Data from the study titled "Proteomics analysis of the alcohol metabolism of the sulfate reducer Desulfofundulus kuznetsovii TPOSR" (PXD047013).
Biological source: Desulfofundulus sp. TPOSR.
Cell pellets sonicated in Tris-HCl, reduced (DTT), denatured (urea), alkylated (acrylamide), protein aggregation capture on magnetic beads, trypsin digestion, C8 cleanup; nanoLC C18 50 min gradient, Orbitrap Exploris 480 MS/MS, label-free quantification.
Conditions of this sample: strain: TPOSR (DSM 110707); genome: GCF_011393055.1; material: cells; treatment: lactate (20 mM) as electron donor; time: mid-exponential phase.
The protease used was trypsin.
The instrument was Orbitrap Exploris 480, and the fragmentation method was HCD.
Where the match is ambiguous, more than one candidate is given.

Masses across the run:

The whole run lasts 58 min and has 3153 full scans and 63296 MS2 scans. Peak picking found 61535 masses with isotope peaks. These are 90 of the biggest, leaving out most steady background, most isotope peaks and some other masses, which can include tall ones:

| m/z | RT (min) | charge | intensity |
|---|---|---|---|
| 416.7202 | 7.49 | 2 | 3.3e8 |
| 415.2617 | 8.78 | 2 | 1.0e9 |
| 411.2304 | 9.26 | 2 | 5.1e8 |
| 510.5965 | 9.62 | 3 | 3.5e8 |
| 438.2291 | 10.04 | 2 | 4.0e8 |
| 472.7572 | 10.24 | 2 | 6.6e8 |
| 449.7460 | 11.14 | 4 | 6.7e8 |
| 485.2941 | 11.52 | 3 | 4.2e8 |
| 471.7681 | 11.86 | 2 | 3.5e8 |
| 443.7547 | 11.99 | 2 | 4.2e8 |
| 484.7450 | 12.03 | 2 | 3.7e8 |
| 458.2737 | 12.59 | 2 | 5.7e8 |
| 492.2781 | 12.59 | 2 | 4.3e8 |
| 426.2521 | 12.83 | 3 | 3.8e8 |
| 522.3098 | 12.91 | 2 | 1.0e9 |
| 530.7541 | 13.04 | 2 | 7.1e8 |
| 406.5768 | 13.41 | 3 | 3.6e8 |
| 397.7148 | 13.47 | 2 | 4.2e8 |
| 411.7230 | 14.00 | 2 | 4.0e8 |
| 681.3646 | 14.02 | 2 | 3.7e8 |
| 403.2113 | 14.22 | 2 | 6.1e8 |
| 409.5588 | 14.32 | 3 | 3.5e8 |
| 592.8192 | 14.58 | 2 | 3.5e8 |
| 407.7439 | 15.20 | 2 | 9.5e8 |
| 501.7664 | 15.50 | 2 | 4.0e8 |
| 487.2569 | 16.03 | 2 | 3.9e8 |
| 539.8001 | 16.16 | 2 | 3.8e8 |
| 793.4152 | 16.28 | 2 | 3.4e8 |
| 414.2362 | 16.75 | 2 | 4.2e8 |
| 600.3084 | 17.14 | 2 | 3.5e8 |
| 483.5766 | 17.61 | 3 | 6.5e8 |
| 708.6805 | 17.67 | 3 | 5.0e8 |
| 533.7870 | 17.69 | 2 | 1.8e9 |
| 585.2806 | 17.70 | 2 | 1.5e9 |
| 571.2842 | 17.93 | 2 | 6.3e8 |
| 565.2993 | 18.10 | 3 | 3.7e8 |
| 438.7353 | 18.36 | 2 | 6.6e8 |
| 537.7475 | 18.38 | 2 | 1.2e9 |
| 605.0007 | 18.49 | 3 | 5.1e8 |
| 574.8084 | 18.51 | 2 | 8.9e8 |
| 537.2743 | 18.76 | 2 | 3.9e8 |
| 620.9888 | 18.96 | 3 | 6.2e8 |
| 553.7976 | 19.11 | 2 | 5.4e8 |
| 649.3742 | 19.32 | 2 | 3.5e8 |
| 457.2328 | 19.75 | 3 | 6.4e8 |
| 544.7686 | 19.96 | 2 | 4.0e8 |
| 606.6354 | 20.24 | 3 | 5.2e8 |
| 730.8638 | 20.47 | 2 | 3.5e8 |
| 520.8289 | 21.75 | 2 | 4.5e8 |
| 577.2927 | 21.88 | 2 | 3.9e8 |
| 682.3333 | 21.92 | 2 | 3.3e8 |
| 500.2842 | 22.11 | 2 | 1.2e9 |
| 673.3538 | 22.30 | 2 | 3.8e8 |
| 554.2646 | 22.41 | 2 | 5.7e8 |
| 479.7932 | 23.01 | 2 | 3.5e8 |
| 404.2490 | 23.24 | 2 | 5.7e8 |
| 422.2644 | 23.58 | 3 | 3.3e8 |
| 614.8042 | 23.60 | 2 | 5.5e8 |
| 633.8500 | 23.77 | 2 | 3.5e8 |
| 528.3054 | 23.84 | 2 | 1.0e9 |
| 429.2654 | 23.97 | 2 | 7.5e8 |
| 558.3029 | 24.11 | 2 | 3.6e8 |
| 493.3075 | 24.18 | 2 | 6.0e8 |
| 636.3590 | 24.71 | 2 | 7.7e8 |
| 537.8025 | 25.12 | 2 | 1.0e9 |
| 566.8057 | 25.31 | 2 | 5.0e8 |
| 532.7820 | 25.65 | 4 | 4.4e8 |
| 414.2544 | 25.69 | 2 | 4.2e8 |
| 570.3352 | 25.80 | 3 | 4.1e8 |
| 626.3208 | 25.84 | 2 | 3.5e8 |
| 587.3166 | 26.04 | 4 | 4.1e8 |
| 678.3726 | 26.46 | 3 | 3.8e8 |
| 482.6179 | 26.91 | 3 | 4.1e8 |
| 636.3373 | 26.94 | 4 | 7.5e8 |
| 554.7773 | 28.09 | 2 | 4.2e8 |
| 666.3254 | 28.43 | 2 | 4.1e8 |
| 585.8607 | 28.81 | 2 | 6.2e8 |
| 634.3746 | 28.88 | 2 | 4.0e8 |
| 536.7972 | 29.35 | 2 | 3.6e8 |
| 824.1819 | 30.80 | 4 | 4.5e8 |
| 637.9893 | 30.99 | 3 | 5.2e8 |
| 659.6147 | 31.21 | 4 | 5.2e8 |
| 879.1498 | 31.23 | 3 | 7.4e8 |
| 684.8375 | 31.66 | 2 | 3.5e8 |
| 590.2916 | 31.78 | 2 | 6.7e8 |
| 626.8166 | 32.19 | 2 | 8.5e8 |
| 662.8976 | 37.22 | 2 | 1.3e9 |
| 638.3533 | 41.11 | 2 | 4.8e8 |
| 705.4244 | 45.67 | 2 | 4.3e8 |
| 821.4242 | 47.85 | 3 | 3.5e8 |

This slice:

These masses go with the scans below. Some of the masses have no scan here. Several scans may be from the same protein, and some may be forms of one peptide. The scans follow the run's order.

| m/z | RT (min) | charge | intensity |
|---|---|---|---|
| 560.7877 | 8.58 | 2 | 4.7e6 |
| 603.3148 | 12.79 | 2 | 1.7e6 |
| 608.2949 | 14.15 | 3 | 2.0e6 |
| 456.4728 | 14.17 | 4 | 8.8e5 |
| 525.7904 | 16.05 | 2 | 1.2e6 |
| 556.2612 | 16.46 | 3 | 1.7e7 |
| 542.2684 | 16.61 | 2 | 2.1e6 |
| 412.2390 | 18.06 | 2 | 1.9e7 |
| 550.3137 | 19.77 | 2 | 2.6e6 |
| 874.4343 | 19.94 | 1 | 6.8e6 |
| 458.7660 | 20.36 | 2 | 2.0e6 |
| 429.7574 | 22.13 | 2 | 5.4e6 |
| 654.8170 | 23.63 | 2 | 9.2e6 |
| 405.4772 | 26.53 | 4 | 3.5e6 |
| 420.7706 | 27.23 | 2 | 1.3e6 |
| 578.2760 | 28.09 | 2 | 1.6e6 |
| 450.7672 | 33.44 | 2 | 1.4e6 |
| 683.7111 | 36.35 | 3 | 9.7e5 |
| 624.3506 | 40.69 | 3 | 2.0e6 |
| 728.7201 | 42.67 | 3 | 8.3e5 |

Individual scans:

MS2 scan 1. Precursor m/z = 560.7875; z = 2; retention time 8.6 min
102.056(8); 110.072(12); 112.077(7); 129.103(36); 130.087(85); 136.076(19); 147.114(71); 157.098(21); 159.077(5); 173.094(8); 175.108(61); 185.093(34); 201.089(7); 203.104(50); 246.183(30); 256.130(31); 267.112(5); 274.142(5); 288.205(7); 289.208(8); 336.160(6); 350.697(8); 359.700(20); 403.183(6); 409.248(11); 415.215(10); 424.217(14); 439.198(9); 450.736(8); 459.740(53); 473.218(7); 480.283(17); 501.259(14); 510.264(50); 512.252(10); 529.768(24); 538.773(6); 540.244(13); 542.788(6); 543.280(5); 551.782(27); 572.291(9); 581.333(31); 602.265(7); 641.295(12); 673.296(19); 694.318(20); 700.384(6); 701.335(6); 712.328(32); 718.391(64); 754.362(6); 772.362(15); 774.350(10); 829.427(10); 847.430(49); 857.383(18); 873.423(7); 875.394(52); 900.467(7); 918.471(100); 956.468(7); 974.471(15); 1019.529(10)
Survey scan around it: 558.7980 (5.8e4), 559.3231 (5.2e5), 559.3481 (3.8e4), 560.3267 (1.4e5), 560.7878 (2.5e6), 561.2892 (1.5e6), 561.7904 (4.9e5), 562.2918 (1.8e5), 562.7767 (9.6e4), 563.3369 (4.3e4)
Peak labels: no assignments
Matches: no peptide assigned

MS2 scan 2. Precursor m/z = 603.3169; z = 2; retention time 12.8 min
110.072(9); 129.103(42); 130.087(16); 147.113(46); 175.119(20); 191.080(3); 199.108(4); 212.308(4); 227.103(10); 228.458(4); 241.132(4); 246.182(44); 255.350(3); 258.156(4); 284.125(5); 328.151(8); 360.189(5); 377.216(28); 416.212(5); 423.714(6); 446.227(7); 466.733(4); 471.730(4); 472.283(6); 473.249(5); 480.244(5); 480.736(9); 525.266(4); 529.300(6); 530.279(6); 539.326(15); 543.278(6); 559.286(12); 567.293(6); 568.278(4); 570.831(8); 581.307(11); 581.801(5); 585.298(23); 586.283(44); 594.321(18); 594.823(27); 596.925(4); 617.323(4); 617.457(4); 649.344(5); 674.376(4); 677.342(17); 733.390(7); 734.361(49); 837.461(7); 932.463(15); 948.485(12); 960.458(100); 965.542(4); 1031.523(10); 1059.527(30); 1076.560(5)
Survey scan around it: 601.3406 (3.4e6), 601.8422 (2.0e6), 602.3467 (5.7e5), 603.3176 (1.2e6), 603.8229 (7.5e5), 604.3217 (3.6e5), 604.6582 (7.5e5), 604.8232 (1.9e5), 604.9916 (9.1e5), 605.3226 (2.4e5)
Peak labels: y1-H2O 129.103, y1-NH3 130.087, y1 147.113, internal-PE-CO 199.108, internal-PE 227.103, b2-NH3 241.132, y2 246.182, b2 258.156, internal-GPE 284.125, b8^2+ 416.212, b9-H2O^2+ 471.730, y4 472.283, b4 473.249, b9^2+ 480.736, y5 529.300, precursor-H2O^2+ 594.321, a6 649.344, b6 677.342, y7 733.390, b7 734.361, a9 932.463, y9 948.485, b9 960.458, b10 1059.527
Matches:
* TRSQGFGPEVK 0.90

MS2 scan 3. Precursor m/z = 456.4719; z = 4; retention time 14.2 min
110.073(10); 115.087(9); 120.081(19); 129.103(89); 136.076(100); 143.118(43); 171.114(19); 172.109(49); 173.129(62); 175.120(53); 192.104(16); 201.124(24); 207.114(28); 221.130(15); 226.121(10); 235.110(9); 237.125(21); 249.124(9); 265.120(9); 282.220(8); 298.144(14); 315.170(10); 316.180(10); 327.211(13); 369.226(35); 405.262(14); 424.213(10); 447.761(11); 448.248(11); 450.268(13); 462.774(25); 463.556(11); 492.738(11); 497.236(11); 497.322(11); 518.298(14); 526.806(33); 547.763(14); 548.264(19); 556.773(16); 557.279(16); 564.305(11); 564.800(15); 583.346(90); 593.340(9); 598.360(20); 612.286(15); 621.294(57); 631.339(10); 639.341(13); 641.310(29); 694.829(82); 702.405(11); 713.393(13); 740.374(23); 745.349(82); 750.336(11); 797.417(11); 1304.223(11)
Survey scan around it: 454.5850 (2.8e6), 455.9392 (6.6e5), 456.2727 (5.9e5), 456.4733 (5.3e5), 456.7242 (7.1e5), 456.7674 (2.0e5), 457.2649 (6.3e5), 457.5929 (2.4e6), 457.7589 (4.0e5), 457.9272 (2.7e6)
Peak labels: Imm-H 110.073, Imm-F 120.081, Imm-Y 136.076, a2 143.118, b2 171.114, y1 175.120, internal-AY-CO 207.114, internal-TF-CO 221.130, internal-AY 235.110, internal-YT-CO 237.125, internal-TF 249.124, internal-YT 265.120, y4^2+ 316.180, y6^2+ 424.213, y3-H2O 450.268, y10^3+ 463.556, y7^2+ 492.738, y11^3+ 497.236, y8-H2O^2+ 547.763, y8-NH3^2+ 548.264, y8^2+ 556.773, y8^2+ isotope 557.279, y9-H2O^2+ 612.286, y9^2+ 621.294, y4 631.339, y10^2+ 694.829, y11^2+ 745.349
Matches:
* VAYTFEQHTDYHRR 0.99

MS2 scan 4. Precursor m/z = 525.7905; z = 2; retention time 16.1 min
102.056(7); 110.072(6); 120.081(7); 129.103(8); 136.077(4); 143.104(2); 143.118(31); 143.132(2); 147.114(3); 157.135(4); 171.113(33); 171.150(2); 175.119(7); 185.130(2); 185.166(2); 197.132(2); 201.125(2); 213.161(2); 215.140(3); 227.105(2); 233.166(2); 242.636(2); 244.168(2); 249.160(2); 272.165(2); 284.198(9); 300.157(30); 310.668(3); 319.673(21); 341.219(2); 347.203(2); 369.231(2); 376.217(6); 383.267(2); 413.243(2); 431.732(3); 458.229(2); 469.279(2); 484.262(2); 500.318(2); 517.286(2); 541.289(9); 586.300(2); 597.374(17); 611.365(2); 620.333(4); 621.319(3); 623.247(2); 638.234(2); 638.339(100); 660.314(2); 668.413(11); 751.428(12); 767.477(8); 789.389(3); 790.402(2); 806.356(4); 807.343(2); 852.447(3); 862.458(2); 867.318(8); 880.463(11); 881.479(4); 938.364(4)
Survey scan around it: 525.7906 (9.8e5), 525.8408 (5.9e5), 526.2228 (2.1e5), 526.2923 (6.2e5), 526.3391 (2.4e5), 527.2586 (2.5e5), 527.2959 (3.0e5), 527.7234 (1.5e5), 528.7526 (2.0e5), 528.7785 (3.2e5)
Peak labels: Imm-E 102.056, Imm-H 110.072, a2 143.118, b2 171.113, y1 175.119, a3 272.165, b3 300.157, y6-H2O^2+ 310.668, y6^2+ 319.673, y3 347.203, y7^2+ 376.217, b4 413.243, y8-H2O^2+ 431.732, y4 484.262, y5 541.289, y6-H2O 620.333, y6-NH3 621.319, y6 638.339, y7 751.428, y8-H2O 862.458, y8 880.463
Matches:
* GLELPGHTAR 0.99

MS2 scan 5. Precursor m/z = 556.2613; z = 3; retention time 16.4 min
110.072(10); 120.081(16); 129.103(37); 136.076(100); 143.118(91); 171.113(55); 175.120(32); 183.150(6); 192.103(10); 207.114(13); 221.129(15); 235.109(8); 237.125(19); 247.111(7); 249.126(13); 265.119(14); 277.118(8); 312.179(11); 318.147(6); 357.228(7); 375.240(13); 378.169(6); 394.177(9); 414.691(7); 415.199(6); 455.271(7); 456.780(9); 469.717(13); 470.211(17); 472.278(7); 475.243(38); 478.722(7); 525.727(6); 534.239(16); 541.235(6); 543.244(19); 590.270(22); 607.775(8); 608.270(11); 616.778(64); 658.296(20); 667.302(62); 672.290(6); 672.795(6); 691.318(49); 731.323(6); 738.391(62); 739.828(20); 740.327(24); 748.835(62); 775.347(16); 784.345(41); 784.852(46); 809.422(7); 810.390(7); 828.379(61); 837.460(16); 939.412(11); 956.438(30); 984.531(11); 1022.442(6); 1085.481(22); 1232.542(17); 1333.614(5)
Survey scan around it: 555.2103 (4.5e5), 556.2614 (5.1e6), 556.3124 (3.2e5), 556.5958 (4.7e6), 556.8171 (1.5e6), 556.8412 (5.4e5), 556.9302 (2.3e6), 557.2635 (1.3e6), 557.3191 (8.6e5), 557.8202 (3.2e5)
Compared with scan 3, this peptide measures about 156.10 Da lighter. The peaks in common include that scan's b2 and y1. Shifted by that mass, divided by the ion's charge: scan 3's y4 to 475.243 (y3 here), y7^2+ to 414.691 (y6^2+ here), y8^2+ to 478.722 (y7^2+ here), y9^2+ to 543.244 (y8^2+ here), y10^2+ to 616.778 (y9^2+ here).
Peak labels: Imm-H 110.072, Imm-F 120.081, Imm-Y 136.076, a2 143.118, b2 171.113, y1 175.120, internal-AY-CO 207.114, internal-TF-CO 221.129, internal-AY 235.109, internal-YT-CO 237.125, internal-YT-H2O 247.111, internal-TF 249.126, internal-YT 265.119, internal-FE 277.118, y2 312.179, internal-TFE 378.169, y6^2+ 414.691, y7-H2O^2+ 469.717, y7-NH3^2+ 470.211, y3 475.243, y7^2+ 478.722, y8-H2O^2+ 534.239, internal-YTFE 541.235, y8^2+ 543.244, y4 590.270, y9-H2O^2+ 607.775, y9-NH3^2+ 608.270, y9^2+ 616.778, y10-H2O^2+ 658.296, y10^2+ 667.302, y5 691.318, y11-H2O^2+ 739.828, y11-NH3^2+ 740.327, y11^2+ 748.835, y12-H2O^2+ 775.347, y6 828.379, y7-NH3 939.412, y7 956.438, y8 1085.481, y9 1232.542
Matches:
* VAYTFEQHTDYHR 0.99

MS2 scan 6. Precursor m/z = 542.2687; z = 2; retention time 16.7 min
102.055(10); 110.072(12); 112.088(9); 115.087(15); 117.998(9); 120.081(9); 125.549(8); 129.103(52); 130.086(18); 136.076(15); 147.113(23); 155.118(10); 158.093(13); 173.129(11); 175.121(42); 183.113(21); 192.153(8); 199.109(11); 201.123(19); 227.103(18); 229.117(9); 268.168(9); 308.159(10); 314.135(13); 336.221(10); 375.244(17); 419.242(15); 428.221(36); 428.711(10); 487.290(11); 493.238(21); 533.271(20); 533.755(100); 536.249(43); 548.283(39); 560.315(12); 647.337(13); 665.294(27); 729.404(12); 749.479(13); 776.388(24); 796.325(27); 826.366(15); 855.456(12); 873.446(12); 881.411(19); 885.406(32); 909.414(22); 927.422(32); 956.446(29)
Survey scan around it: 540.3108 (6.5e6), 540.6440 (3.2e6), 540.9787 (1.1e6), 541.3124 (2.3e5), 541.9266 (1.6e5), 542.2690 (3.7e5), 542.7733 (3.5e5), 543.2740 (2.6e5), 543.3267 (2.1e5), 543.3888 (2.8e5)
Peak labels: Imm-E 102.055, Imm-R-NH3 112.088, Imm-Y 136.076, y1-NH3 158.093, y1 175.121, y3 419.242, precursor-H2O^2+ 533.271, precursor-NH3^2+ 533.755, b4 536.249, y4 548.283, b5 665.294, b6 796.325, y6 826.366, a7 881.411, b7 909.414, y7 927.422
Matches:
* RTYDEMLR 0.99

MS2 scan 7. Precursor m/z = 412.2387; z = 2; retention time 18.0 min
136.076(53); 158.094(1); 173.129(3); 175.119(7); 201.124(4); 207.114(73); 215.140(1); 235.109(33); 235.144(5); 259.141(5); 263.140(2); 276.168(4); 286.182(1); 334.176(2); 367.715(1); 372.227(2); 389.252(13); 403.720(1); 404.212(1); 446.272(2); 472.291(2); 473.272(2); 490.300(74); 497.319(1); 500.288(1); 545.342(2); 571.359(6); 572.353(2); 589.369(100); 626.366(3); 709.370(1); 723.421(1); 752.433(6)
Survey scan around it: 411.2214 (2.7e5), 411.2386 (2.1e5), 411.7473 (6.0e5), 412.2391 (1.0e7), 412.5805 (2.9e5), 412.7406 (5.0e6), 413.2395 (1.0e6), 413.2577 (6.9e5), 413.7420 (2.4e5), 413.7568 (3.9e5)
Peak labels: Imm-Y 136.076, y1-NH3 158.094, internal-VT-CO 173.129, y1 175.119, internal-VT 201.124, a2 207.114, internal-TL 215.140, b2 235.109, internal-YV-CO 235.144, y2-NH3 259.141, internal-YV 263.140, y2 276.168, y5-H2O^2+ 286.182, b3 334.176, y6-H2O^2+ 367.715, y3-NH3 372.227, y3 389.252, y4-H2O 472.291, y4-NH3 473.272, y4 490.300, y5-H2O 571.359, y5 589.369, y6 752.433
Matches:
* AYVTLTR 0.99

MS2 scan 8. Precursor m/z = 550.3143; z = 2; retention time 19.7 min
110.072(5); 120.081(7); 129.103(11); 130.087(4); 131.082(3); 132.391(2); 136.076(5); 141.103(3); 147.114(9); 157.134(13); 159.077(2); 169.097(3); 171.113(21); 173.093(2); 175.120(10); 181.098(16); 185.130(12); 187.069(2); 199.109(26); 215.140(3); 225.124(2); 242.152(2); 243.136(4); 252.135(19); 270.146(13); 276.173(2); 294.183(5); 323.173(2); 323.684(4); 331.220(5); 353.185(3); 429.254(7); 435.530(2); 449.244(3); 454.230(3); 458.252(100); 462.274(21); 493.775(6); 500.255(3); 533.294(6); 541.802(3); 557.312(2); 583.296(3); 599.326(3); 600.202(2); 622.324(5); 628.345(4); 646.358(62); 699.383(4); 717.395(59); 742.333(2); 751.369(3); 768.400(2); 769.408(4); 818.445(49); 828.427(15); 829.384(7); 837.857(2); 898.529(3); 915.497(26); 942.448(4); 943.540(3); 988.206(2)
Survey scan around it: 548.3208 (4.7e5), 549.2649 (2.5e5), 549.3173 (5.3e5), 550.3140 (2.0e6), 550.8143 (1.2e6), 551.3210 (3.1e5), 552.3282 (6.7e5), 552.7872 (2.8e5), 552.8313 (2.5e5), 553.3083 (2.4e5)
Peak labels: Imm-F 120.081, y1-H2O 129.103, y1-NH3 130.087, internal-AP-CO 141.103, y1 147.114, a2 157.134, internal-AP 169.097, internal-PT-CO 171.113, internal-TA 173.093, internal-PT-H2O 181.098, b2 185.130, internal-PT 199.109, internal-APT-H2O 252.135, internal-APT 270.146, y2-H2O 276.173, y2 294.183, y6^2+ 323.684, internal-APSP 353.185, y9-H2O^2+ 449.244, internal-PTAPS 454.230, y9^2+ 458.252, y4 462.274, y10^2+ 493.775, internal-PSPAF 500.255, precursor-NH3^2+ 541.802, y6-H2O 628.345, y6 646.358, y7-H2O 699.383, y7 717.395, y8 818.445, y9 915.497
Matches:
* LAPTAPSPAFK 0.99

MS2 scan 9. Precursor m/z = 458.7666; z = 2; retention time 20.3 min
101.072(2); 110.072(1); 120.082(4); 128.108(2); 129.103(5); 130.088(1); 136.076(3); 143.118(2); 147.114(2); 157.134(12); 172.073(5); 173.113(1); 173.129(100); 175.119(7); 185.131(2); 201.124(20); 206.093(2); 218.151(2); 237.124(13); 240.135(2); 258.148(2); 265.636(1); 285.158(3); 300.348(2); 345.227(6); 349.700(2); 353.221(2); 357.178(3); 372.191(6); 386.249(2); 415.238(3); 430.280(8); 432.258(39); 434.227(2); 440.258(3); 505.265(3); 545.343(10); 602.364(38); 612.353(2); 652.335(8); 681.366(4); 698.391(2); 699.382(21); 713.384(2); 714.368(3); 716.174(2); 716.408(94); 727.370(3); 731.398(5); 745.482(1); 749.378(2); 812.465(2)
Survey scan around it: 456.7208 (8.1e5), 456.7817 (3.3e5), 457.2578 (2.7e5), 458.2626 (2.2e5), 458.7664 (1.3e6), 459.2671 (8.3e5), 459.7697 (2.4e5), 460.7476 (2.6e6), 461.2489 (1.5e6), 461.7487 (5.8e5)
Peak labels: internal-NG 172.073, a2 173.129, y1 175.119, b2 201.124, internal-GIS-H2O 240.135, internal-GIS 258.148, internal-LNG 285.158, y3 345.227, y7-H2O^2+ 349.700, b4 372.191, y4 432.258, y5 545.343, y6 602.364, y7-H2O 698.391, y7-NH3 699.382, y7 716.408, y8-NH3 812.465
Matches:
* SLNGISGIR 0.99

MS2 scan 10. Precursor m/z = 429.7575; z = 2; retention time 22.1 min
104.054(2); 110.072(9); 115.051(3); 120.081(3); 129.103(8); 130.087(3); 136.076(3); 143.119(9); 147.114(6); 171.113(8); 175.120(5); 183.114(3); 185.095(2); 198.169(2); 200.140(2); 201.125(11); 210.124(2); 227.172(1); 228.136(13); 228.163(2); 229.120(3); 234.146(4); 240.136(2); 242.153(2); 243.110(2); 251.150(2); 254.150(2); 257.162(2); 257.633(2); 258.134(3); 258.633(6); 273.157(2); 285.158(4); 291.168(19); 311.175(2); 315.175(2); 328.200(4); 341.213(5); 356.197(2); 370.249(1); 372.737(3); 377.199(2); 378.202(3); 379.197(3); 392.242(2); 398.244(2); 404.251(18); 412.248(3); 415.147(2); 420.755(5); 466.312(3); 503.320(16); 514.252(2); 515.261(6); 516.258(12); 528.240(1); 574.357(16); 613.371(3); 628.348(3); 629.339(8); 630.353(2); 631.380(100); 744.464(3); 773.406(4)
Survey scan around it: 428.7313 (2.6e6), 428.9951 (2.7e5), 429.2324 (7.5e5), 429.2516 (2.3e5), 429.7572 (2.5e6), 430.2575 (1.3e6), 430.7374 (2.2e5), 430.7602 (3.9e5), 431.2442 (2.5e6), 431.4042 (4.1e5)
Peak labels: b2 115.051, y1-H2O 129.103, y1-NH3 130.087, internal-GL-CO 143.119, y1 147.114, internal-GL 171.113, a3 200.140, b3-H2O 210.124, b3 228.136, y2 234.146, internal-LGA 242.153, a4 257.162, y3-H2O 273.157, b4 285.158, y3 291.168, a5 328.200, b5 356.197, y8^2+ 372.737, y9-H2O^2+ 392.242, y4 404.251, precursor-H2O^2+ 420.755, y5 503.320, y6 574.357, y7-H2O 613.371, y7 631.380, y8 744.464
Matches:
* GGLGAVLGSK 0.99

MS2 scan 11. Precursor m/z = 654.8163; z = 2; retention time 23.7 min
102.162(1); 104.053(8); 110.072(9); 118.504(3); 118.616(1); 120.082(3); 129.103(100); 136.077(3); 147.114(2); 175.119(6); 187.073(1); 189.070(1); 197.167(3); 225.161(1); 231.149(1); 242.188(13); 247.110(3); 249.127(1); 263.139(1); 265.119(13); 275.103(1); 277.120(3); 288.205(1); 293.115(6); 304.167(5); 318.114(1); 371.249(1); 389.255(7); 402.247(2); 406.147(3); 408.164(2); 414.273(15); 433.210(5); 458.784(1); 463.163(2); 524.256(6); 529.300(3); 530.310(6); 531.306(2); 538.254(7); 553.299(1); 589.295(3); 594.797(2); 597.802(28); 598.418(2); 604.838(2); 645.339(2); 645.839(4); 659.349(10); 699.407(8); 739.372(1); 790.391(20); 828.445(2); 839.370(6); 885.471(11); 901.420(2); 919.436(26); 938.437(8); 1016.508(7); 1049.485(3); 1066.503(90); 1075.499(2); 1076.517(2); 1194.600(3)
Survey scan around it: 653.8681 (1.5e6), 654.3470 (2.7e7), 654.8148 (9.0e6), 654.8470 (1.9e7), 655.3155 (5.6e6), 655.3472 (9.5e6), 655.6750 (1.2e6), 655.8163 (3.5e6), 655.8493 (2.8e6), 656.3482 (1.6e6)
Peak labels: Imm-M 104.053, y1-H2O 129.103, Imm-Y 136.077, y1 147.114, a2 265.119, b2-H2O 275.103, b2 293.115, b3-H2O 406.147, y4 414.273, b4-H2O 463.163, y5 529.300, y7 699.407, y8 828.445, y9 885.471, y10 1016.508
Matches:
* EYMGEGIDPAVK 0.99
Likely also present: IKFEMEQNLR [z=2] - y1 175.119, b2 242.188, y2 288.205, b3 389.255, y3 402.247, y4 530.310, y5 659.349, y6 790.391, y7 919.436, y8 1066.503, y9 1194.600

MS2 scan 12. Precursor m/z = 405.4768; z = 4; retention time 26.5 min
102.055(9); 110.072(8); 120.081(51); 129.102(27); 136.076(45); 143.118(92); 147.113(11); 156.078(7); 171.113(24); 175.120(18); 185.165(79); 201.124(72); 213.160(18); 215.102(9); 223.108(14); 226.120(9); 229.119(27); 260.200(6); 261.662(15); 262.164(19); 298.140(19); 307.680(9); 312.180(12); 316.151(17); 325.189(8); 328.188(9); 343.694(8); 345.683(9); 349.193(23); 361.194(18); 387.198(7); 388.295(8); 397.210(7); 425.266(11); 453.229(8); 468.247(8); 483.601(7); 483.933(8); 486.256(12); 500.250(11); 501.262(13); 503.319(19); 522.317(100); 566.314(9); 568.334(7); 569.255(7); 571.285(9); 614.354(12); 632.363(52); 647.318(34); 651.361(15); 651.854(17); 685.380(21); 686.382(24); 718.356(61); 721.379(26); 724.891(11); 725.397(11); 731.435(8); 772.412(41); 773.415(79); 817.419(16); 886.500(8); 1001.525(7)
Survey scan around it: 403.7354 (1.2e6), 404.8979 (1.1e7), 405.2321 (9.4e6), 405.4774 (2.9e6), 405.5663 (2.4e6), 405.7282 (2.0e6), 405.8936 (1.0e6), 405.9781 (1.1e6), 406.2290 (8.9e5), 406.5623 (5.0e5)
Peak labels: Imm-E 102.055, Imm-F 120.081, y1-H2O 129.102, a2 143.118, y1 147.113, b2 171.113, y2 260.200, y5-H2O^2+ 307.680, y3 388.295, y12^3+ 483.601, y12^3+ isotope 483.933, internal-EDKI 486.256, internal-DRID 500.250, y4 503.319, y5-H2O 614.354, y5 632.363, y11^2+ 651.361, b6-NH3 685.380, y12^2+ 724.891, y12^2+ isotope 725.397, y6 731.435, b7 817.419
Matches:
* AVFDRIDAVEDKIK 0.99
Likely also present: LVDLSYPLHR [z=3] - y1 175.120, b2 213.160, y2 312.180, b3 328.188, y3 425.266, y4 522.317, y6 772.412

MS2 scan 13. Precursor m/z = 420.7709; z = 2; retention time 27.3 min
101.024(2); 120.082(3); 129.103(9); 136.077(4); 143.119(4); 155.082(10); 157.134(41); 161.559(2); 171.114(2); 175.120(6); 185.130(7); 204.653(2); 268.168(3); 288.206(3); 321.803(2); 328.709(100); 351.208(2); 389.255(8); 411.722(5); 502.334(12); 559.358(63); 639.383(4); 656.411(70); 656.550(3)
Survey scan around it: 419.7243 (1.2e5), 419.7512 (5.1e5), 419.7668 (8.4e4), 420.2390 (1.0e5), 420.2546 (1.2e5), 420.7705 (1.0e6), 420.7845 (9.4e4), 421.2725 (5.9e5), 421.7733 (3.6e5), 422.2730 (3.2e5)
Peak labels: internal-GL-CO 143.119, internal-PG 155.082, a2 157.134, internal-GL 171.114, y1 175.120, b2 185.130, internal-IPG 268.168, y2 288.206, y6^2+ 328.709, y3 389.255, y4 502.334, y5 559.358, y6-NH3 639.383, y6 656.411
Matches:
* AIPGLTIR 0.65
* AIPGLTLR 0.30
These differ only by I and L, which have the same mass.

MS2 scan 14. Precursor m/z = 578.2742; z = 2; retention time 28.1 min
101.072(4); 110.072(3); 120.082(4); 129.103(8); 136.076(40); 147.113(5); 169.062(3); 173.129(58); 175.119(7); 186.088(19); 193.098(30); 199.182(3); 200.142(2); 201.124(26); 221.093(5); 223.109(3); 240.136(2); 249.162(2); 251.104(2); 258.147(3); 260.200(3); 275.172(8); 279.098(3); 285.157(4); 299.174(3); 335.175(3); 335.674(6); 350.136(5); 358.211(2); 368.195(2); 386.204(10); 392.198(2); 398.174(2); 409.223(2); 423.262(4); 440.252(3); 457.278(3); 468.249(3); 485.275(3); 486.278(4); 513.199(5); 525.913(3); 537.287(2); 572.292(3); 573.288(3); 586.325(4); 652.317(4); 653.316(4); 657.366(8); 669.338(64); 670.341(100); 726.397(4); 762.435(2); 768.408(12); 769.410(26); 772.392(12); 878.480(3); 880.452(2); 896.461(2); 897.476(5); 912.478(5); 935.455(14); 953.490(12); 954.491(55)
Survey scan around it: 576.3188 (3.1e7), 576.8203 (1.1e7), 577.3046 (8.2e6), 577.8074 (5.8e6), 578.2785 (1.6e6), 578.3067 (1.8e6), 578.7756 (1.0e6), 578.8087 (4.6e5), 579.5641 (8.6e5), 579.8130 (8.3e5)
Peak labels: y1-H2O 129.103, Imm-Y 136.076, y1 147.113, a2 193.098, b2 221.093, y2 260.200, y4-NH3^2+ 285.157, y3 423.262, y4 586.325, y5 657.366, y6 772.392, y7 935.455
Matches:
* GYYDAYYLK 0.98

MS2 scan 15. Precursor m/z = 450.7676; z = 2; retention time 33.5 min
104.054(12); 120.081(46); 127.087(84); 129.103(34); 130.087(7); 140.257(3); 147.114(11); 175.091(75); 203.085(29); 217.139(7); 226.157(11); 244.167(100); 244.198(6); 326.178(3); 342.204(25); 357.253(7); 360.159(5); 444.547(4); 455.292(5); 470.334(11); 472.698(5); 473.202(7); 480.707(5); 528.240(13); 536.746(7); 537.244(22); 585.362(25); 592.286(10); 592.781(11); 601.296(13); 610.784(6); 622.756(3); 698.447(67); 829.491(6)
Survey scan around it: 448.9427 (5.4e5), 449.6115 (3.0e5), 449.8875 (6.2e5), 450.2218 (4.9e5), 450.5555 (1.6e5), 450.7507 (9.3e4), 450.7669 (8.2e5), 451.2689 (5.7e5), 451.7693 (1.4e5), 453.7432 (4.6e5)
Peak labels: Imm-M 104.054, y1-H2O 129.103, y1-NH3 130.087, y1 147.114, a2 175.091, b2 203.085, y2-H2O 226.157, y2 244.167, internal-LDL 342.204, y3 357.253, internal-MLD 360.159, y4 470.334, y5 585.362, y6 698.447, y7 829.491
Matches:
* AMLDLLPK 0.99

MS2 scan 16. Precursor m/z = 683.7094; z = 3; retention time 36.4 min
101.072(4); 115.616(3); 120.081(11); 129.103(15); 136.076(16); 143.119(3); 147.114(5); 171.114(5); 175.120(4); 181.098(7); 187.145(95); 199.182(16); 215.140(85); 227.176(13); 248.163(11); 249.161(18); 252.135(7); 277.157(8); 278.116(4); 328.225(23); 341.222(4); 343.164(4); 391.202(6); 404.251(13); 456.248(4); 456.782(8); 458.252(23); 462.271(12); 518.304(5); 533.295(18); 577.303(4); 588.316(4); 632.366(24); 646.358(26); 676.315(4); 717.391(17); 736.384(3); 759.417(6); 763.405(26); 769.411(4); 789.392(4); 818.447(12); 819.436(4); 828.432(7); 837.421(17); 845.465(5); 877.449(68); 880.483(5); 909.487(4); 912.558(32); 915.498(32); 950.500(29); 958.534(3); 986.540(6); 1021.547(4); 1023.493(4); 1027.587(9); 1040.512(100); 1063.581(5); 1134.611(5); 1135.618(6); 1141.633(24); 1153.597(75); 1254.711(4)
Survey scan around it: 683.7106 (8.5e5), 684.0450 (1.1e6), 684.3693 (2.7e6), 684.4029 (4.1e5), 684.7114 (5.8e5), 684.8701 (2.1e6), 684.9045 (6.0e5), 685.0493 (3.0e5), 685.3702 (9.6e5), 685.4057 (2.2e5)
Relative to scan 8, this peptide measures about 949.49 Da heavier. The peaks in common include scan 8's y1, y4, y6, y7, y8, y9 and y9^2+. Moved by the same mass: scan 8's b2 to 1134.611 (b10 here).
Peak labels: Imm-F 120.081, y1-H2O 129.103, y1 147.114, y2-NH3 277.157, internal-KFD 391.202, y9^2+ 458.252, y4 462.271, y6 646.358, y7 717.391, y8 818.447, b7 837.421, y9 915.498, b8 950.500, y10 986.540, b9 1063.581, b10 1134.611, b10 isotope 1135.618
Matches:
* AFEKFDVLLAPTAPSPAFK 0.99
Likely also present: ILNDPTLELLAR [z=2] - y1 175.120, b2 227.176, b3 341.222, b4 456.248, y8 912.558, y9 1027.587, y10 1141.633, y11 1254.711

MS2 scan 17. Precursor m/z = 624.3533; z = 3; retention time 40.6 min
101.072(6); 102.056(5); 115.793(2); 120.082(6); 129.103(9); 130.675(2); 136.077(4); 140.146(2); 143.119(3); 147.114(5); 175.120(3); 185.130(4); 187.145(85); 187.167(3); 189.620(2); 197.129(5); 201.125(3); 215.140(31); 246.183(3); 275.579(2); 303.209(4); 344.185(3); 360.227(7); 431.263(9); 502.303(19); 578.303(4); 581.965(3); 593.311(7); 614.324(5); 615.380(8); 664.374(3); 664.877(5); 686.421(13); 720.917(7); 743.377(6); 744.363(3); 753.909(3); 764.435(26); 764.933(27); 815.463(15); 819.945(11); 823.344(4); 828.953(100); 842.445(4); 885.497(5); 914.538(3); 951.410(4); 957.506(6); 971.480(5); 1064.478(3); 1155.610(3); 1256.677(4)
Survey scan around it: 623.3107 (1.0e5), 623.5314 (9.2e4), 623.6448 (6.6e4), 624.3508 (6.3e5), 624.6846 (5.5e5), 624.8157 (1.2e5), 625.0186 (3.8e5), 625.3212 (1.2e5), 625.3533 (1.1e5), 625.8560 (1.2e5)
Peak labels: Imm-Q 101.072, Imm-E 102.056, y1-H2O 129.103, y1 147.114, internal-AL 185.130, a2 187.145, b2-H2O 197.129, internal-SI 201.125, b2 215.140, y2 246.183, y3 303.209, b3 344.185, y4 360.227, y5 431.263, y6 502.303, b10^2+ 593.311, y7 615.380, y13^2+ 664.374, y8 686.421, y14^2+ 720.917, y15^2+ 764.435, y15^2+ isotope 764.933, y9 815.463, y16-H2O^2+ 819.945, y16^2+ 828.953, y17^2+ 885.497, y10 914.538, b8 957.506
Matches:
* TLESIRQEVEALAAGGVK 0.90

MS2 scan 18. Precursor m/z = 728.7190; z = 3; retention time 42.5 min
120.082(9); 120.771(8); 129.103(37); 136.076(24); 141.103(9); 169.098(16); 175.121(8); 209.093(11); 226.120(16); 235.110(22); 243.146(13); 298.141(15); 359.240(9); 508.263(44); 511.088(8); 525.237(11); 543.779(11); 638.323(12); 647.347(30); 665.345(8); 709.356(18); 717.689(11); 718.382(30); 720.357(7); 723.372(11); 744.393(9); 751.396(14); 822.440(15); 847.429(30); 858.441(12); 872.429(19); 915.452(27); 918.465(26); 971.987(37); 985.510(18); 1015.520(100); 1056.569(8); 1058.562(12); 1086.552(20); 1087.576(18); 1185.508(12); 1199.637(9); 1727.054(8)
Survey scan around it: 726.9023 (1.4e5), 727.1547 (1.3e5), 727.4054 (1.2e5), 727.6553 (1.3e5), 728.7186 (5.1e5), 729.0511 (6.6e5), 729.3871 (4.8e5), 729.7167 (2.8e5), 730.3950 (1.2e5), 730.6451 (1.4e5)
Peak labels: Imm-Y 136.076, internal-AP-CO 141.103, internal-AP 169.098, y1 175.121, b2 235.110, internal-PAE 298.141, y3 359.240, y10^2+ 508.263, internal-PTYY 525.237, y11^2+ 543.779, internal-PTYYL 638.323, y6 647.347, b6 709.356, y7 718.382, y8 847.429, b7 872.429, y9 918.465, b8 985.510, y10 1015.520, y11 1086.552, y12 1199.637
Matches:
* YALPTYYLIAPAEASSNLAR 0.99

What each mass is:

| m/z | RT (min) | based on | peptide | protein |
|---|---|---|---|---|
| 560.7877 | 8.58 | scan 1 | not assigned | - |
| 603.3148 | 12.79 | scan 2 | TRSQGFGPEVK | gatA |
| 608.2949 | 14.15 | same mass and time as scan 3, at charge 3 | VAYTFEQHTDYHRR | gatA |
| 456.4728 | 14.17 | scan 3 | VAYTFEQHTDYHRR | gatA |
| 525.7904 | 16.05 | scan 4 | GLELPGHTAR | Aldehyde ferredoxin oxidoreductase (A0A6N7ILA7) |
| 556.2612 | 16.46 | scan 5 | VAYTFEQHTDYHR | gatA |
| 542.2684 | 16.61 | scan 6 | RTYDEMLR | Aldehyde ferredoxin oxidoreductase (A0A6N7ILA7) |
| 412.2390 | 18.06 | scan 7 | AYVTLTR | gatA |
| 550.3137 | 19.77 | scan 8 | LAPTAPSPAFK | gatA |
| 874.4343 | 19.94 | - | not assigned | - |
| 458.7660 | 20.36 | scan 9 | SLNGISGIR | rimO |
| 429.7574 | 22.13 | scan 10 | GGLGAVLGSK | Aldehyde ferredoxin oxidoreductase (A0A6N7ILA7) |
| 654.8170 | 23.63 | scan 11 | EYMGEGIDPAVK | gatA |
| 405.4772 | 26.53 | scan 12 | AVFDRIDAVEDKIK | gatA |
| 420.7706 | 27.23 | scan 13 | AIPGLTIR (I or L uncertain) | rimO |
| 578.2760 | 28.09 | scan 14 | GYYDAYYLK | gatA |
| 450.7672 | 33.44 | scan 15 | AMLDLLPK | Aldehyde ferredoxin oxidoreductase (A0A6N7ILA7) |
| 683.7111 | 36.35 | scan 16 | AFEKFDVLLAPTAPSPAFK | gatA |
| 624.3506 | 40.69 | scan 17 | TLESIRQEVEALAAGGVK | rimO |
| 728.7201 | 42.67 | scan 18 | YALPTYYLIAPAEASSNLAR | gatA |

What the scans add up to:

- Scans 2, 3, 5, 7, 8, 11, 12, 14, 16 and 18: 10 peptides of Glutamyl-tRNA(Gln) amidotransferase subunit A (gatA, A0A1M6ITT8, Desulfofundulus thermosubterraneus). These scans cover residues 29-49, 267-278, 305-324, 347-357, 370-378, 393-411 and 469-482 of its 486 residues.
- Scans 4, 6, 10 and 15: 4 peptides of Aldehyde ferredoxin oxidoreductase (GFC01_00380, A0A6N7ILA7, Desulfofundulus thermobenzoicus). These scans cover residues 188-197, 224-231, 386-393 and 428-437 of its 612 residues.
- Scans 9, 13 and 17: 3 peptides of Ribosomal protein uS12 methylthiotransferase RimO (rimO, A0A1M6B807, Desulfofundulus thermosubterraneus). These scans cover residues 176-193, 221-229 and 293-300 of its 441 residues.